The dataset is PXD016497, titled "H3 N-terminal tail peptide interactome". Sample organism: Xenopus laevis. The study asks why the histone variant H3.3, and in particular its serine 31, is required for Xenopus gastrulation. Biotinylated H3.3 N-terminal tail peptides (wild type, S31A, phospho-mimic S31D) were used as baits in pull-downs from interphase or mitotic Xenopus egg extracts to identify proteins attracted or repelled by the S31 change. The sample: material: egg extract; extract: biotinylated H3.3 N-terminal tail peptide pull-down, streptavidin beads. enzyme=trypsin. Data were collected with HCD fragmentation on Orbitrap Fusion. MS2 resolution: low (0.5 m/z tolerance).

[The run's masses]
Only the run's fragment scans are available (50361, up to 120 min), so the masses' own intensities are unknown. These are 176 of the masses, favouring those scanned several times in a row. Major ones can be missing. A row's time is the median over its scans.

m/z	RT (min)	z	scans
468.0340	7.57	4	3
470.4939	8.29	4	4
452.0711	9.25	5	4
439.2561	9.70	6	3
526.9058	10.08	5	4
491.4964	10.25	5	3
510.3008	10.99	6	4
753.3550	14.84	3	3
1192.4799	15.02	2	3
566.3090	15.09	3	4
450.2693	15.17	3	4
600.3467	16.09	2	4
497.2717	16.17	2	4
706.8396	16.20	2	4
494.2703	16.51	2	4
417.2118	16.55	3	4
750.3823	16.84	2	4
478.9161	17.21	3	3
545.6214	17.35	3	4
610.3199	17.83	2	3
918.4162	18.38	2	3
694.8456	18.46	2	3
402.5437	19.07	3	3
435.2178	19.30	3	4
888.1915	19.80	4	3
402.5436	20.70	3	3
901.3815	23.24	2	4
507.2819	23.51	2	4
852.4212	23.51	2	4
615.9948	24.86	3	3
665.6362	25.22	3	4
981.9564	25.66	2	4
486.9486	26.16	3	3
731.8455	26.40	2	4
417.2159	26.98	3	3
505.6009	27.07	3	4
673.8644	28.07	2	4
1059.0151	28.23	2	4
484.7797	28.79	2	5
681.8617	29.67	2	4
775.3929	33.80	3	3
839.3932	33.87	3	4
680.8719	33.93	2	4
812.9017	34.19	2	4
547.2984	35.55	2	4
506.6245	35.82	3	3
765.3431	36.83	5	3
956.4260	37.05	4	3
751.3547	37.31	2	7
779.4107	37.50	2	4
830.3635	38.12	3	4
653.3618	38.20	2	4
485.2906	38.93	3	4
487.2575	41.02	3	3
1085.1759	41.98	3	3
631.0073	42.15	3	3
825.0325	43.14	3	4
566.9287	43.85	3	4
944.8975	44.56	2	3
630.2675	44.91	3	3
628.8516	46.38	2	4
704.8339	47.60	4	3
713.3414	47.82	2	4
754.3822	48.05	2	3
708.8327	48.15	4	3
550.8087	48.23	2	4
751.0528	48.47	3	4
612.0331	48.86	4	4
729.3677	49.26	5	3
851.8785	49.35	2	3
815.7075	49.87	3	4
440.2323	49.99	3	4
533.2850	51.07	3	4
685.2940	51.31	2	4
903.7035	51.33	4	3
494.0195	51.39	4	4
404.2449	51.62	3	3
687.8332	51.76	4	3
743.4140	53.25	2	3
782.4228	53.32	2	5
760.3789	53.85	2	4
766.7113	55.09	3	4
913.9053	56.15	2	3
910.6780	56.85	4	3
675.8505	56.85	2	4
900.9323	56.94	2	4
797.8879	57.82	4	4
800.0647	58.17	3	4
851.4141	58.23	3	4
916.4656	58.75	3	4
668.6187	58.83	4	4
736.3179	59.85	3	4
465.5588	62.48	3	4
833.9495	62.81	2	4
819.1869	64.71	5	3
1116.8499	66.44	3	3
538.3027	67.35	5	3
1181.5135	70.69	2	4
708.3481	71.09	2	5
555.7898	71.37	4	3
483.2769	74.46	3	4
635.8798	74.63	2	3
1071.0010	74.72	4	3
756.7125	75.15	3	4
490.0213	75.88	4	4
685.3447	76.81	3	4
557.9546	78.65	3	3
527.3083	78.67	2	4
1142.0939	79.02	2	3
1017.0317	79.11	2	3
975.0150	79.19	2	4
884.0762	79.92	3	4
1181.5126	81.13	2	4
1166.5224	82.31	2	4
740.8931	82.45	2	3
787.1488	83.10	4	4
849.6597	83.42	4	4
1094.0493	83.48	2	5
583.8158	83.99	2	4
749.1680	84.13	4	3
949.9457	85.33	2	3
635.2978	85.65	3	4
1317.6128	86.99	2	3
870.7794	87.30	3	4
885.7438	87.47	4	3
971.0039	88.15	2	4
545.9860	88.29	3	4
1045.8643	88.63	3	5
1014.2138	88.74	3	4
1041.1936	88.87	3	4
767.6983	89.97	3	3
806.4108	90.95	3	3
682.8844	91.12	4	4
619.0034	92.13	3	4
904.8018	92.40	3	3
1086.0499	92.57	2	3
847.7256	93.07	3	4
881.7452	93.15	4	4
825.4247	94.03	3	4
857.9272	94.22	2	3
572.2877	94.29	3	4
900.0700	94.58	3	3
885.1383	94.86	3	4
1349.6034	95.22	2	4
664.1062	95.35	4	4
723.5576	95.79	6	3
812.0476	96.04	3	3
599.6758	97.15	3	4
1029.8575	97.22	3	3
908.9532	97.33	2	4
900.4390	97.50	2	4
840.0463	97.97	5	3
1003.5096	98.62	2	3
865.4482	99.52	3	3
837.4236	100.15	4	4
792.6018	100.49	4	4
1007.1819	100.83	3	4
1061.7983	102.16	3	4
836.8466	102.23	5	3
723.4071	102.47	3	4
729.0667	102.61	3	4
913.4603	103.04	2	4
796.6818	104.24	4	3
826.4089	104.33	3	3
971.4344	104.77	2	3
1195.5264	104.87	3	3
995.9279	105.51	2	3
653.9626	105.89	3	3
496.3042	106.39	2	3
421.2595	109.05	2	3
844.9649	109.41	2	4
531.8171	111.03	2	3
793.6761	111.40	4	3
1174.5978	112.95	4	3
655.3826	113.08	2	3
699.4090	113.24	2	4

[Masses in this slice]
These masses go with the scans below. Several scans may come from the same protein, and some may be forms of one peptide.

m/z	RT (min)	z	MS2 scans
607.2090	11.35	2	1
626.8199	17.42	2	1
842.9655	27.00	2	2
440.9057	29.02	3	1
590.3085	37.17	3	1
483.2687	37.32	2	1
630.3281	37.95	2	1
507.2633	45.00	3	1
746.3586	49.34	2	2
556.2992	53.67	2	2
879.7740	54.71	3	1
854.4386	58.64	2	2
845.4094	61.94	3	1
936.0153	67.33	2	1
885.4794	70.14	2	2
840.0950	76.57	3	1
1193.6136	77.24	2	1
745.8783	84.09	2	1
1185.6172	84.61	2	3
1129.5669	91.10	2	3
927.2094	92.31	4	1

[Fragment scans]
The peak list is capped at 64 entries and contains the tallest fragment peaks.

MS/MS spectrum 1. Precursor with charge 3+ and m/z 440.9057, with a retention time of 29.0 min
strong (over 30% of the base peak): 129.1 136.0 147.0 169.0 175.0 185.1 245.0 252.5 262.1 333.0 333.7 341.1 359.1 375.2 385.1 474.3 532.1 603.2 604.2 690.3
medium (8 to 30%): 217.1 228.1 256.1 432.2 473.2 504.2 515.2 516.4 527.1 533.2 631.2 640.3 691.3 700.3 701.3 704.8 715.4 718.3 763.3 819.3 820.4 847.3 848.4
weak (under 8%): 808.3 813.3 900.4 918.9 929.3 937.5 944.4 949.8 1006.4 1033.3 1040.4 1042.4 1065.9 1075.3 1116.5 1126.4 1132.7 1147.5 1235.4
Peak labels: [(175.0, "y1"), (245.0, "y2-NH3"), (262.1, "y2"), (375.2, "y3"), (385.1, "b3"), (474.3, "y4"), (504.2, "a4"), (515.2, "b4-NH3"), (532.1, "b4"), (603.2, "y5"), (631.2, "b5"), (690.3, "y6"), (691.3, "y6 isotope"), (700.3, "b6-H2O"), (718.3, "b6"), (819.3, "a7"), (847.3, "b7"), (848.4, "b7 isotope"), (929.3, "b8-NH3")]
Likeliest peptide: NNRFVSEVISR (confidence 99%)

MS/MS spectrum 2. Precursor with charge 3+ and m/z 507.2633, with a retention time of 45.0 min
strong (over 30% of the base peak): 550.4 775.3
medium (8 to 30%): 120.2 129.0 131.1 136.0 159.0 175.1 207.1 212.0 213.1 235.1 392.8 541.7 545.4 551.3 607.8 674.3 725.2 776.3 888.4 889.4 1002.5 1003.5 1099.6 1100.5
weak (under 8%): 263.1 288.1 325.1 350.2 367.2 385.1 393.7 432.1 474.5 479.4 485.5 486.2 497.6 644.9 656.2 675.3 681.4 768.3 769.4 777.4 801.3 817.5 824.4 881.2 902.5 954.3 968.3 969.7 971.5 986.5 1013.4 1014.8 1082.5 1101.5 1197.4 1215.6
Peak labels: [(120.2, "immonium F"), (129.0, "y1-H2O"), (131.1, "a2"), (159.0, "b2"), (288.1, "b3-H2O"), (432.1, "y3"), (541.7, "y9-NH3^2+ or y9-H2O^2+"), (545.4, "y4"), (550.4, "y9^2+"), (607.8, "y10^2+"), (674.3, "y5"), (675.3, "y5 isotope"), (681.4, "y11^2+"), (725.2, "y12^2+"), (775.3, "y6"), (776.3, "y6 isotope"), (888.4, "y7"), (889.4, "y7 isotope"), (1002.5, "y8"), (1099.6, "y9")]
Likeliest peptide: ASFDPNLTELREK (confidence 99%)

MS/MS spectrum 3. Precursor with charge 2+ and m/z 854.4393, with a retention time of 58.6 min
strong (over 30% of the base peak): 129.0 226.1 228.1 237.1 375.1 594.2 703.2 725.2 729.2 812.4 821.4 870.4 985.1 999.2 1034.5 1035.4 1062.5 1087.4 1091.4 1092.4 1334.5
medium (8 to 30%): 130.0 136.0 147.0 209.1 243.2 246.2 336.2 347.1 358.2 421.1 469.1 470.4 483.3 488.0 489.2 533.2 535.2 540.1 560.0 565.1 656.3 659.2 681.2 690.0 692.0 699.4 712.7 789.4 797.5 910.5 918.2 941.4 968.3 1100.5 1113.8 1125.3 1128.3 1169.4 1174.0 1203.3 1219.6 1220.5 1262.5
Peak labels: [(129.0, "y1-H2O"), (136.0, "immonium Y"), (147.0, "y1"), (228.1, "b2"), (246.2, "y2"), (347.1, "a3"), (358.2, "y3-NH3 or b3-NH3"), (375.1, "y3 or b3"), (469.1, "y9^2+"), (489.2, "b4"), (533.2, "y5"), (656.3, "b6-H2O"), (703.2, "y7"), (1034.5, "y10"), (1062.5, "b10"), (1091.4, "y11"), (1219.6, "y12"), (1262.5, "b12")]
Likeliest peptide: [Acetyl]-ANFNKGPAYGLSAEVK (confidence 99%)

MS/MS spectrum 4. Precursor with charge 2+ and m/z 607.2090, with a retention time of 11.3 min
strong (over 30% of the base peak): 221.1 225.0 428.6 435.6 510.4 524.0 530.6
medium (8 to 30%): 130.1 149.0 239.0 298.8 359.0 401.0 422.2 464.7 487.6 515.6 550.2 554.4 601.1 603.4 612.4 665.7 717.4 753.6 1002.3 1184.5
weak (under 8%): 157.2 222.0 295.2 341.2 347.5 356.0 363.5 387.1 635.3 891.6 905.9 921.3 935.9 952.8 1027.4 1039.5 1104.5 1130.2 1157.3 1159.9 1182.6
Peak labels: nothing assigned
Likeliest peptide: no peptide assigned

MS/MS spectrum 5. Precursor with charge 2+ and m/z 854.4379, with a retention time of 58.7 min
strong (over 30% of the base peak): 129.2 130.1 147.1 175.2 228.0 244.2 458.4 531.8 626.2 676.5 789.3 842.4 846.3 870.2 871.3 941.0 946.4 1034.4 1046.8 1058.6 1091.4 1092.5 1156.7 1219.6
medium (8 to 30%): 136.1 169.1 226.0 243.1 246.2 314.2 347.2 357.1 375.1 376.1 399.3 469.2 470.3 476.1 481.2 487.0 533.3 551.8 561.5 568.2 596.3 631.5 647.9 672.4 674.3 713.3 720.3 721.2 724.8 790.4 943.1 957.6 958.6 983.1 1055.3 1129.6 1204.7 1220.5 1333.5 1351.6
The same precursor as scan 3 and at about the same time. The peaks in common include scan 3's b2, y1, y2, y5, y9^2+, y10, y11 and y12.
Peak labels: [(129.2, "y1-H2O"), (136.1, "immonium Y"), (147.1, "y1"), (228.0, "b2"), (246.2, "y2"), (347.2, "a3"), (357.1, "b3-H2O or y3-H2O"), (375.1, "b3 or y3"), (469.2, "y9^2+"), (531.8, "b10^2+"), (533.3, "y5"), (674.3, "b6"), (842.4, "b8"), (846.3, "p-NH3^2+"), (1034.4, "y10"), (1091.4, "y11"), (1092.5, "y11 isotope"), (1219.6, "y12"), (1220.5, "y12 isotope"), (1333.5, "b13 or y13")]
Likeliest peptide: [Acetyl]-ANFNKGPAYGLSAEVK (confidence 99%)

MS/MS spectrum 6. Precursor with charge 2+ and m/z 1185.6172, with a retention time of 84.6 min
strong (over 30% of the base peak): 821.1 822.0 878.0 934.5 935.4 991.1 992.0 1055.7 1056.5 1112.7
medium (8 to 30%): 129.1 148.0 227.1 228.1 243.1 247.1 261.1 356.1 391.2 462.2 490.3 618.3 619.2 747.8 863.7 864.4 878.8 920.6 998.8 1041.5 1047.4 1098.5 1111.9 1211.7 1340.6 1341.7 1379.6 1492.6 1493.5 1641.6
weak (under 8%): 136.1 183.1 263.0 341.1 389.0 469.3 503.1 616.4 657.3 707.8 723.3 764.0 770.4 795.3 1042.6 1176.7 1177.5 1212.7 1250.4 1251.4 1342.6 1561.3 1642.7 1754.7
Peak labels: [(136.1, "immonium Y"), (148.0, "y1"), (228.1, "b2"), (261.1, "y2"), (391.2, "b3"), (462.2, "a4"), (490.3, "b4"), (503.1, "y4"), (616.4, "y5"), (618.3, "b5"), (764.0, "b13^2+"), (878.0, "b15^2+"), (934.5, "b16^2+"), (1055.7, "b18^2+"), (1098.5, "b9"), (1176.7, "p-H2O^2+"), (1211.7, "b10"), (1212.7, "b10 isotope"), (1340.6, "b11"), (1341.7, "b11 isotope"), (1379.6, "b12-H2O"), (1641.6, "b14"), (1642.7, "b14 isotope"), (1754.7, "b15")]
Likeliest peptide: KVYVKPDMHLEGEDLLLEIE (confidence 99%)

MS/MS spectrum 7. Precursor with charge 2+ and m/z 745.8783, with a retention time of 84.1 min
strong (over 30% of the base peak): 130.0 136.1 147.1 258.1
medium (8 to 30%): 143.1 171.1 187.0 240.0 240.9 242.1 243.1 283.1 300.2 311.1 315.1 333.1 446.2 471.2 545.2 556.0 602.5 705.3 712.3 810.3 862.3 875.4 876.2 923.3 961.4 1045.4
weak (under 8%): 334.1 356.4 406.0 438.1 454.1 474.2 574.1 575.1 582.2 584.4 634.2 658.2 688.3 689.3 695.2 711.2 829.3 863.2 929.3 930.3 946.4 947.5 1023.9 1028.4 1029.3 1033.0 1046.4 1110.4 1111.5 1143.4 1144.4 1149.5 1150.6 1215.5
Peak labels: [(130.0, "y1-NH3 or y2-NH3^2+"), (136.1, "immonium Y"), (147.1, "y1"), (242.1, "b2"), (258.1, "y2-H2O"), (315.1, "y3-H2O"), (333.1, "y3"), (446.2, "y4"), (545.2, "y5"), (584.4, "b5"), (695.2, "b6-NH3"), (712.3, "b6"), (875.4, "b7"), (876.2, "b7 isotope"), (946.4, "b8"), (947.5, "b8 isotope"), (1028.4, "b9-NH3"), (1029.3, "b9-NH3 isotope"), (1045.4, "b9"), (1046.4, "b9 isotope"), (1215.5, "b11")]
Likeliest peptide: LQLDNQYAVLGEQ (confidence 99%)

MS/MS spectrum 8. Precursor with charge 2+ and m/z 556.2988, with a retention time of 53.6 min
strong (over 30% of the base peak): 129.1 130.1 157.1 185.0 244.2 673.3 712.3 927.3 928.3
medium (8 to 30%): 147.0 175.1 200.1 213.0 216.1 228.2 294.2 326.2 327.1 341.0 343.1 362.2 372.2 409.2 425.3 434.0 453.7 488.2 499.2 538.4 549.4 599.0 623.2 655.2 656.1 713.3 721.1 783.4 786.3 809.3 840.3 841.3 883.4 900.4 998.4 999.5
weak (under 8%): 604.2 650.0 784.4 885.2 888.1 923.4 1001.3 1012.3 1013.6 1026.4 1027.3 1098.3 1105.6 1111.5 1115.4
Peak labels: [(157.1, "a2 or y1-H2O"), (175.1, "y1"), (185.0, "b2"), (244.2, "a3"), (409.2, "y3"), (655.2, "y5"), (712.3, "y6"), (713.3, "y6 isotope"), (783.4, "y7"), (784.4, "y7 isotope"), (840.3, "y8"), (927.3, "y9"), (998.4, "y10"), (999.5, "y10 isotope")]
Likeliest peptide: LASGAGVFFSR (confidence 99%)

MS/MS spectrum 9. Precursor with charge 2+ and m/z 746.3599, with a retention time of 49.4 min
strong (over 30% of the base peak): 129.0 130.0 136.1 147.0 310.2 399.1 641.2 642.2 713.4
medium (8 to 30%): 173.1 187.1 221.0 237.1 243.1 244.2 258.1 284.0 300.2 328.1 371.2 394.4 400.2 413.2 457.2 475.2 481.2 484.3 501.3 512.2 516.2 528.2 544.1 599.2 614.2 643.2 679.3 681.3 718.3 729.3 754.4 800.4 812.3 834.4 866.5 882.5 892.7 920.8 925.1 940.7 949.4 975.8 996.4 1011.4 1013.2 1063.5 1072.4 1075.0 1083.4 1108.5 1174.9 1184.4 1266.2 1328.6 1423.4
Peak labels: [(129.0, "y1-H2O"), (147.0, "y1"), (221.0, "b2"), (310.2, "y2"), (457.2, "y3"), (544.1, "y4"), (641.2, "y5"), (642.2, "y5 isotope"), (754.4, "y6"), (834.4, "b8-NH3"), (882.5, "y7"), (996.4, "y8"), (1083.4, "y9"), (1184.4, "y10"), (1328.6, "y12")]
Likeliest peptide: YGSTSNQLPSFYK (confidence 99%)

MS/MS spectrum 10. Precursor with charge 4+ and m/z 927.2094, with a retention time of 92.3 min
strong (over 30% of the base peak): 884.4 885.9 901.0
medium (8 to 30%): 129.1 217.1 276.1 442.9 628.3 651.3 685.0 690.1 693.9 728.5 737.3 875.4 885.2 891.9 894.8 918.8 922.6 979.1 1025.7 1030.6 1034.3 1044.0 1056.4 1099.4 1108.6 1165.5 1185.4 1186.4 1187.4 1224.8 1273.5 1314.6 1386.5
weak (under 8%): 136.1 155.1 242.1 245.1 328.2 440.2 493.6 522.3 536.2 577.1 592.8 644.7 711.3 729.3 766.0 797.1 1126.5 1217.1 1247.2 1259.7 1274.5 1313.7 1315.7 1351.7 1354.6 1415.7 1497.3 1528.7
Peak labels: [(155.1, "b2"), (442.9, "y7^2+"), (522.3, "y4"), (693.9, "b13^2+"), (737.3, "b14^2+"), (875.4, "b16^2+"), (884.4, "y7"), (885.2, "y7 isotope"), (979.1, "y18^2+"), (1030.6, "b19-H2O^2+"), (1185.4, "y10 or b11-NH3"), (1224.8, "b23^2+"), (1273.5, "b12"), (1274.5, "b12 isotope"), (1313.7, "y12"), (1351.7, "b26-H2O^2+"), (1386.5, "b13"), (1528.7, "y14")]
Likeliest peptide: GPFTADSHQNFALSFQLTDVNTGASLTPHQTFVR isolated at M+1 (confidence 85%)

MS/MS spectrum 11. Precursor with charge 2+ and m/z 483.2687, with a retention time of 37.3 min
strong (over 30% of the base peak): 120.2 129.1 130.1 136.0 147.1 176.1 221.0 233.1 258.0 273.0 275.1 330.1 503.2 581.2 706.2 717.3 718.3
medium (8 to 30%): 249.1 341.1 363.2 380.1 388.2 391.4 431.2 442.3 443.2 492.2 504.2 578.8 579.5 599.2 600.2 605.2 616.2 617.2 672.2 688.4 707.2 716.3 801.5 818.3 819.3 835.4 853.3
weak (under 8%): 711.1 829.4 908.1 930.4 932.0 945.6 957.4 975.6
Peak labels: [(129.1, "y1-H2O"), (147.1, "y1"), (221.0, "a2"), (249.1, "b2"), (258.0, "y2-NH3"), (275.1, "y2"), (388.2, "y3"), (503.2, "y4"), (504.2, "y4 isotope"), (599.2, "y5-NH3"), (616.2, "y5"), (617.2, "y5 isotope"), (717.3, "y6"), (818.3, "y7")]
Likeliest peptide: FTTIDIQK (confidence 99%)

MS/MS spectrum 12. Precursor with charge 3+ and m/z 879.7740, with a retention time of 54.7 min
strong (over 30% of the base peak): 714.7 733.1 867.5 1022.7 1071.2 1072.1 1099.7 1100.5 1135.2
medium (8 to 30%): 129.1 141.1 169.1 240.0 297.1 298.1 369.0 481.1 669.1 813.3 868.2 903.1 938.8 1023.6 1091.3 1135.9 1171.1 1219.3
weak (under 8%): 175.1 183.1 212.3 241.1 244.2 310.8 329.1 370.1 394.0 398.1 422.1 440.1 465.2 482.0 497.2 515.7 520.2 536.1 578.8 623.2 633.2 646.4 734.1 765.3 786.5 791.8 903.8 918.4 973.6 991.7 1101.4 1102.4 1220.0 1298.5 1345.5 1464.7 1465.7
Peak labels: [(175.1, "y1"), (183.1, "b2-H2O"), (298.1, "b3"), (369.0, "b4"), (370.1, "b4 isotope"), (440.1, "b5"), (497.2, "b6"), (633.2, "y5"), (669.1, "y12^2+"), (714.7, "y22^3+"), (733.1, "y14^2+"), (813.3, "y26^3+"), (867.5, "y17^2+"), (903.1, "y18^2+"), (938.8, "y19^2+"), (1022.7, "y21^2+"), (1071.2, "y22^2+"), (1099.7, "y23^2+"), (1135.2, "y24^2+"), (1219.3, "y26^2+"), (1464.7, "y14"), (1465.7, "y14 isotope")]
Likeliest peptide: [Acetyl]-SAPAAGPPAAAPGDGAPQGPPNLTSNRR (confidence 99%)

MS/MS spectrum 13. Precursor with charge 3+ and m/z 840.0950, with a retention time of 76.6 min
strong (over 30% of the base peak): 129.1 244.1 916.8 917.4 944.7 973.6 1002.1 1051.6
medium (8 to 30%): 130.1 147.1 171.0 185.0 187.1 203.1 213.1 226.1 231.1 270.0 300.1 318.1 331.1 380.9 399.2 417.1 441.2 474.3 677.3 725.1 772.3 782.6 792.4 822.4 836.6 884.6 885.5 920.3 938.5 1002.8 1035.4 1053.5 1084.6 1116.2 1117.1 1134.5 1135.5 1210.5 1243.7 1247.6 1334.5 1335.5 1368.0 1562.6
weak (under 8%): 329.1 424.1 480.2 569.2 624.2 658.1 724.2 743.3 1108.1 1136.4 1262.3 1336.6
Peak labels: [(129.1, "y1-H2O"), (147.1, "y1"), (187.1, "b2"), (226.1, "y2-H2O"), (244.1, "y2"), (270.0, "b3-H2O"), (331.1, "y3"), (399.2, "b4-H2O"), (417.1, "b4"), (624.2, "y11^2+"), (677.3, "y6"), (724.2, "y13^2+"), (743.3, "b8"), (822.4, "y15-H2O^2+"), (917.4, "y17^2+"), (920.3, "y8"), (938.5, "b10-H2O"), (973.6, "y18^2+"), (1002.1, "y19^2+"), (1035.4, "y9"), (1051.6, "y20^2+"), (1053.5, "b11-H2O"), (1116.2, "y21^2+"), (1134.5, "y10"), (1135.5, "y10 isotope"), (1210.5, "y23^2+"), (1247.6, "y11"), (1334.5, "y12"), (1335.5, "y12 isotope"), (1562.6, "y14")]
Likeliest peptide: VSTEVGIGNVDLSIVDKDQSMSPK (confidence 99%)

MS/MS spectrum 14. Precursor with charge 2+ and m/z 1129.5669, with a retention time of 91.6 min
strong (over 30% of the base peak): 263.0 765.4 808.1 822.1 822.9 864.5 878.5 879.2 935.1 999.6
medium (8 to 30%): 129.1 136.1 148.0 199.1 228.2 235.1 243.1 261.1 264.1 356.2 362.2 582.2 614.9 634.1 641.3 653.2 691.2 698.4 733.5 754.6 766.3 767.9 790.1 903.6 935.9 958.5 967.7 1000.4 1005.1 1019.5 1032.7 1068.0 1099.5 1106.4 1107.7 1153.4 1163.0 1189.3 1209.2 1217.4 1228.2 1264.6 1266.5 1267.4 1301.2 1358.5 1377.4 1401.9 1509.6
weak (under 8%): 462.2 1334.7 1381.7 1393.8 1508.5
Compared with scan 6, the neutral mass is about 112.10 Da lighter. Recurring here: that scan's y1 and y2. Moved by the same mass, divided by the ion's charge: that scan's b10 to 1099.5 (b9 here), b15^2+ to 822.1 (b14^2+ here), b16^2+ to 878.5 (b15^2+ here), b18^2+ to 999.6 (b17^2+ here).
Peak labels: [(136.1, "immonium Y"), (148.0, "y1"), (235.1, "a2"), (243.1, "y2-H2O"), (261.1, "y2"), (263.0, "b2"), (362.2, "b3"), (462.2, "a4"), (614.9, "b10^2+"), (765.4, "b13^2+"), (822.1, "b14^2+"), (878.5, "b15^2+"), (935.1, "b16^2+"), (958.5, "a8"), (999.6, "b17^2+"), (1099.5, "b9")]
Likeliest peptide: VYVKPDM[Oxidation]HLEGEDLLLEIE (confidence 99%)

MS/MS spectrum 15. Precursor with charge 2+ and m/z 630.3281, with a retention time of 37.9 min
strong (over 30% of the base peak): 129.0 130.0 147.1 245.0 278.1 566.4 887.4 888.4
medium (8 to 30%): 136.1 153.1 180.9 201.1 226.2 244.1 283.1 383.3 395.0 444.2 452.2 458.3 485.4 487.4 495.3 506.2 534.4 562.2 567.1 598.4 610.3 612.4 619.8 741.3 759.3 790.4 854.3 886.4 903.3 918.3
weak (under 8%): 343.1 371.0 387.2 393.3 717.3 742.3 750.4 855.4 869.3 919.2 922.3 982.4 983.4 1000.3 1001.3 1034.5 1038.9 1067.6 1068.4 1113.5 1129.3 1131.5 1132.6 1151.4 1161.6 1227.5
Peak labels: [(129.0, "b2"), (147.1, "y1"), (226.2, "b3"), (278.1, "y2"), (393.3, "y3"), (444.2, "y8^2+"), (452.2, "b5-H2O"), (506.2, "y4"), (566.4, "y10^2+"), (790.4, "y7"), (887.4, "y8"), (982.4, "b10"), (1034.5, "y9"), (1131.5, "y10"), (1132.6, "y10 isotope")]
Likeliest peptide: GAPM[Oxidation]PGKVIDMK (confidence 90%); alternatively GAPMP[Oxidation]GKVIDMK (confidence 10%)

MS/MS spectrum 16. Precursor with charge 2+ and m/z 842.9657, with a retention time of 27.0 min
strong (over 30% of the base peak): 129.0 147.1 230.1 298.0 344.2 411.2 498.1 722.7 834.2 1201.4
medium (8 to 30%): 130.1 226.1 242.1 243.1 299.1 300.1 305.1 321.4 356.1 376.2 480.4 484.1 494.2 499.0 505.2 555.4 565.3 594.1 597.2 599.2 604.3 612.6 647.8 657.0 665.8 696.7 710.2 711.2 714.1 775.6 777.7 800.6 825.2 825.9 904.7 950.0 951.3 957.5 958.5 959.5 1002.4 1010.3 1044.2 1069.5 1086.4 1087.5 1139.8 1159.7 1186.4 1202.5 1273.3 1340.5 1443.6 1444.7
Peak labels: [(129.0, "y1-H2O"), (147.1, "y1"), (242.1, "b2"), (305.1, "y3"), (356.1, "b3"), (376.2, "y4"), (505.2, "y5"), (599.2, "b5"), (604.3, "y6"), (722.7, "y14^2+"), (834.2, "p-H2O^2+"), (958.5, "y10"), (959.5, "y10 isotope"), (1086.4, "y11"), (1201.4, "y12"), (1202.5, "y12 isotope")]
Likeliest peptide: LQNKDQGALIVEASAK (confidence 99%)

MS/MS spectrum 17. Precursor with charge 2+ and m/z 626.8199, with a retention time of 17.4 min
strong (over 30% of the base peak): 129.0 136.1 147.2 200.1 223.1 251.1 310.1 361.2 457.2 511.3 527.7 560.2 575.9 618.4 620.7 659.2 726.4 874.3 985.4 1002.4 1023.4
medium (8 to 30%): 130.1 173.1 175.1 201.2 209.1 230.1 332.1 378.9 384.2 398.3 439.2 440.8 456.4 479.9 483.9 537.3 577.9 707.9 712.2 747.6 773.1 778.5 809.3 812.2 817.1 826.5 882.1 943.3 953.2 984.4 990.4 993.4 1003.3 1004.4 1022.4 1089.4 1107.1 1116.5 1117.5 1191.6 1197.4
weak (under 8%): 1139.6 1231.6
Peak labels: [(129.0, "y1-H2O"), (136.1, "immonium Y"), (147.2, "y1"), (223.1, "a2"), (251.1, "b2"), (310.1, "y2"), (361.2, "b3-H2O"), (378.9, "b3"), (659.2, "y5"), (712.2, "y6-H2O"), (874.3, "y8"), (943.3, "b9"), (984.4, "y9-H2O"), (1002.4, "y9"), (1003.3, "y9 isotope"), (1089.4, "b10-NH3")]
Likeliest peptide: HLQGSATFTYK (confidence 98%)

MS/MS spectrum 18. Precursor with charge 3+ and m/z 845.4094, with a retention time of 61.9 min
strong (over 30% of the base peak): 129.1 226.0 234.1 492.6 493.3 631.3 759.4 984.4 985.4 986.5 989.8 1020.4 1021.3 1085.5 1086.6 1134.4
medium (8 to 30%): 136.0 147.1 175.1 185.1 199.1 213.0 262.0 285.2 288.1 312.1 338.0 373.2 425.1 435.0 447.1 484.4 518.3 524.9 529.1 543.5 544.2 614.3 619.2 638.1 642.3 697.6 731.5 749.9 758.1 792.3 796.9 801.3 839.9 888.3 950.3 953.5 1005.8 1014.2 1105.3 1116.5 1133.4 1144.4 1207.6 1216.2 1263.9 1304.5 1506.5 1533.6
Peak labels: [(136.0, "immonium Y"), (175.1, "y1"), (213.0, "b3^2+"), (234.1, "a2"), (262.0, "b2"), (288.1, "y2"), (425.1, "b3"), (492.6, "y8^2+"), (518.3, "y4"), (543.5, "y9^2+"), (614.3, "y5-NH3"), (631.3, "y5"), (758.1, "y13^2+"), (759.4, "y6"), (792.3, "a6"), (888.3, "b15^2+"), (984.4, "y8"), (1020.4, "b8"), (1021.3, "b8 isotope"), (1085.5, "y9"), (1116.5, "b9-NH3"), (1133.4, "b9"), (1533.6, "b13-NH3")]
Likeliest peptide: NFYEEHEAITSQTPQQITELR (confidence 99%)

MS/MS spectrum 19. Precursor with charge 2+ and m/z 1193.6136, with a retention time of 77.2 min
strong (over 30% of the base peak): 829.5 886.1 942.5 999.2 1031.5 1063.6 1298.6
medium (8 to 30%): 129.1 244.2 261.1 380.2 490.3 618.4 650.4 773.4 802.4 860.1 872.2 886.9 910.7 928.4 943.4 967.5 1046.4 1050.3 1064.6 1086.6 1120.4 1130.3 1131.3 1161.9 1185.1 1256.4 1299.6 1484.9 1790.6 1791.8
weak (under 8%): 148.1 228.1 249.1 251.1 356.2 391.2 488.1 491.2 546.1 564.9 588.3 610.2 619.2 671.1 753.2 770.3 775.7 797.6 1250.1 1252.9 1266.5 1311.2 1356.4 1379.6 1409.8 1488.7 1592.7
Compared with scan 6, the neutral mass is about 15.99 Da heavier. Shared peaks include scan 6's b2, b3, b4, b5, y1 and y2. Shifted by that mass, divided by the ion's charge: that scan's b15^2+ to 886.1, b16^2+ to 942.5, b18^2+ to 1063.6.
Peak labels: [(148.1, "y1"), (228.1, "b2"), (244.2, "y2-NH3"), (261.1, "y2"), (391.2, "b3"), (490.3, "b4"), (491.2, "b4 isotope"), (618.4, "b5"), (802.4, "a7"), (829.5, "b14^2+"), (886.1, "b15^2+"), (942.5, "b16^2+"), (1063.6, "b18^2+"), (1086.6, "a9"), (1120.4, "b19^2+ or y19-H2O^2+"), (1409.8, "y12")]
Likeliest peptide: KVYVKPDM[Oxidation]HLEGEDLLLEIE (confidence 99%)

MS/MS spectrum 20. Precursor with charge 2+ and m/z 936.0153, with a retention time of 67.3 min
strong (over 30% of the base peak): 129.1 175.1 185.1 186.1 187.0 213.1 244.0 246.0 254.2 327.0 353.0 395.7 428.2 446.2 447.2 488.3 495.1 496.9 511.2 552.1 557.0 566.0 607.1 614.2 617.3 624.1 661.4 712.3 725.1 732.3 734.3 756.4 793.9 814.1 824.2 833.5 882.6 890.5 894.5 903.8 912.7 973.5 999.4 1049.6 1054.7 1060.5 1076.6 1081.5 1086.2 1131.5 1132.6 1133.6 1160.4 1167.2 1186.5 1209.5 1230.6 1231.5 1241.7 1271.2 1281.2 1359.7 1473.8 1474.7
Peak labels: [(185.1, "a2"), (213.1, "b2"), (246.0, "y2"), (327.0, "b3"), (446.2, "y4"), (661.4, "y6"), (732.3, "y7"), (833.5, "y8"), (1060.5, "y10"), (1131.5, "y11"), (1230.6, "y12"), (1231.5, "y12 isotope"), (1359.7, "y13"), (1473.8, "y14"), (1474.7, "y14 isotope")]
Likeliest peptide: VLNANEVANLTASQTVVK (confidence 99%)

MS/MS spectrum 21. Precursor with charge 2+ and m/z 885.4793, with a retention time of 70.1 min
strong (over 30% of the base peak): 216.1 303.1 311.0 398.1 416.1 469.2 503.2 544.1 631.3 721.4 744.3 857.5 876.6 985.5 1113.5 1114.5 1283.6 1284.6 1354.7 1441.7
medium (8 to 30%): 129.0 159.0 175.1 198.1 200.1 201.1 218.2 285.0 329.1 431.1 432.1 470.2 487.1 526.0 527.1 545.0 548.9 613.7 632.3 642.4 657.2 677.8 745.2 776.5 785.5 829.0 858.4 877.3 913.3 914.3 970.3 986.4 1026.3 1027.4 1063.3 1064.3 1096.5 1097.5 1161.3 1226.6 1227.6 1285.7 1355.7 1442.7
Peak labels: [(175.1, "y1"), (201.1, "b2"), (303.1, "y2"), (311.0, "b3-H2O"), (329.1, "b3"), (398.1, "b4-H2O"), (416.1, "b4"), (432.1, "y3"), (469.2, "b5-H2O"), (487.1, "b5"), (503.2, "y4"), (526.0, "b6-H2O"), (527.1, "b6-NH3"), (544.1, "b6"), (545.0, "b6 isotope"), (631.3, "y5"), (632.3, "y5 isotope"), (642.4, "y11^2+"), (657.2, "b7"), (677.8, "y12^2+"), (721.4, "y13^2+"), (744.3, "y6"), (745.2, "y6 isotope"), (776.5, "y14-H2O^2+"), (785.5, "y14^2+ or b8"), (829.0, "y15^2+"), (857.5, "y7"), (858.4, "y7 isotope"), (876.6, "p-H2O^2+"), (913.3, "b9"), (985.5, "y8"), (986.4, "y8 isotope"), (1026.3, "b10"), (1027.4, "b10 isotope"), (1096.5, "y9-NH3"), (1113.5, "y9"), (1114.5, "y9 isotope"), (1226.6, "y10"), (1227.6, "y10 isotope"), (1283.6, "y11"), (1284.6, "y11 isotope"), (1354.7, "y12"), (1355.7, "y12 isotope"), (1441.7, "y13"), (1442.7, "y13 isotope")]
Likeliest peptide: [Acetyl]-ASQSAGIQQLLQAEKR (confidence 99%)

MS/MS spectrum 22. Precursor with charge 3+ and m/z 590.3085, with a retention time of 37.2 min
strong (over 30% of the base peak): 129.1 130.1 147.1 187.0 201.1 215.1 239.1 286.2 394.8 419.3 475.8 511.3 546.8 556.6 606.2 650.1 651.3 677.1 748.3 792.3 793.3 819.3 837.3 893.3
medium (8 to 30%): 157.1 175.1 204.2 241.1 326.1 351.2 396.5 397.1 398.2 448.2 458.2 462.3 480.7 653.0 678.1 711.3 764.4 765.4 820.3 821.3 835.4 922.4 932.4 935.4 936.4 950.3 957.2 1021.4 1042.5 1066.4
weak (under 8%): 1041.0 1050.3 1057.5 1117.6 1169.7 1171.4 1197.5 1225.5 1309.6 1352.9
Peak labels: [(129.1, "a1"), (175.1, "y1"), (351.2, "b3"), (419.3, "b8^2+"), (448.2, "y4"), (458.2, "y10-NH3^2+ or y10-H2O^2+"), (475.8, "b9^2+"), (511.3, "b10^2+"), (546.8, "b11^2+"), (606.2, "y6"), (677.1, "y7"), (678.1, "y7 isotope"), (748.3, "y8"), (819.3, "y9"), (820.3, "y9 isotope"), (837.3, "b8"), (932.4, "y10"), (950.3, "b9"), (1021.4, "b10")]
Likeliest peptide: RPPTGEAQIAAASAAMAR (confidence 90%)

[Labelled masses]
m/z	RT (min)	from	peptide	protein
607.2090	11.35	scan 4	not assigned	-
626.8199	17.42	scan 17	HLQGSATFTYK	a variant or close relative of vtg b1
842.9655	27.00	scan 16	LQNKDQGALIVEASAK	vtg b1
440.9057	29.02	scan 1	NNRFVSEVISR	msh2.L
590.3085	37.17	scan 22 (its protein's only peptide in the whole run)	RPPTGEAQIAAASAAMAR	ubxn6.L (rests on one peptide)
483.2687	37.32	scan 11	FTTIDIQK	msh2.L
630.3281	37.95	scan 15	GAPM[Oxidation]PGKVIDMK (site uncertain)	Pyruvate carboxylase (A0A1L8GCZ4)
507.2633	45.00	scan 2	ASFDPNLTELREK	msh2.L
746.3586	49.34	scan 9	YGSTSNQLPSFYK	ddx42
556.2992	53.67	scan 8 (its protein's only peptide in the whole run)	LASGAGVFFSR	Endophilin-B2 (A0A974C2Q6) (rests on one peptide)
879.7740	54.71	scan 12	[Acetyl]-SAPAAGPPAAAPGDGAPQGPPNLTSNRR	vamp2
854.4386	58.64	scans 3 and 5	[Acetyl]-ANFNKGPAYGLSAEVK	cnn3.L
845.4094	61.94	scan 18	NFYEEHEAITSQTPQQITELR	ddx42
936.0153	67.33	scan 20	VLNANEVANLTASQTVVK	chd8.L
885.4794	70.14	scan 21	[Acetyl]-ASQSAGIQQLLQAEKR	atp6v1g1.L
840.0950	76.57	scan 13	VSTEVGIGNVDLSIVDKDQSMSPK	a variant or close relative of rpn2.S
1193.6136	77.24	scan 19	KVYVKPDM[Oxidation]HLEGEDLLLEIE	Pyruvate carboxylase (A0A1L8GCZ4)
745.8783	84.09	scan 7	LQLDNQYAVLGEQ	Protein CDV3 homolog (A0A974HFC7)
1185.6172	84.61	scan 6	KVYVKPDMHLEGEDLLLEIE	Pyruvate carboxylase (A0A1L8GCZ4)
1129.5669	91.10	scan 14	VYVKPDM[Oxidation]HLEGEDLLLEIE	Pyruvate carboxylase (A0A1L8GCZ4)
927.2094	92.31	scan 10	GPFTADSHQNFALSFQLTDVNTGASLTPHQTFVR isolated at M+1	a variant or close relative of rpn2.S

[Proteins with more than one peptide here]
- Scans 1, 2 and 11: 3 peptides of DNA mismatch repair protein (msh2.L, A0A1L8G6D6). These scans cover residues 471-483, 538-545 and 917-927 of its 932 residues.
- Scans 6, 14, 15 and 19: 3 peptides of Pyruvate carboxylase (LOC108715122, A0A1L8GCZ4). These scans cover residues 1112-1123 and 1158-1177 of its 1177 residues.
- Scans 9 and 18: 2 peptides of ATP-dependent RNA helicase DDX42 (ddx42, Q7ZY47). These scans cover residues 46-58 and 213-233 of its 947 residues.
- Scans 10 and 13: 2 peptides of Dolichyl-diphosphooligosaccharide--protein glycosyltransferase subunit 2 (rpn2.S, A0A8J0TXB6) or of its close relatives.
- Scans 16 and 17: 2 peptides of Vitellogenin B1 (vtg b1, Q7SZF6) or of its close relatives.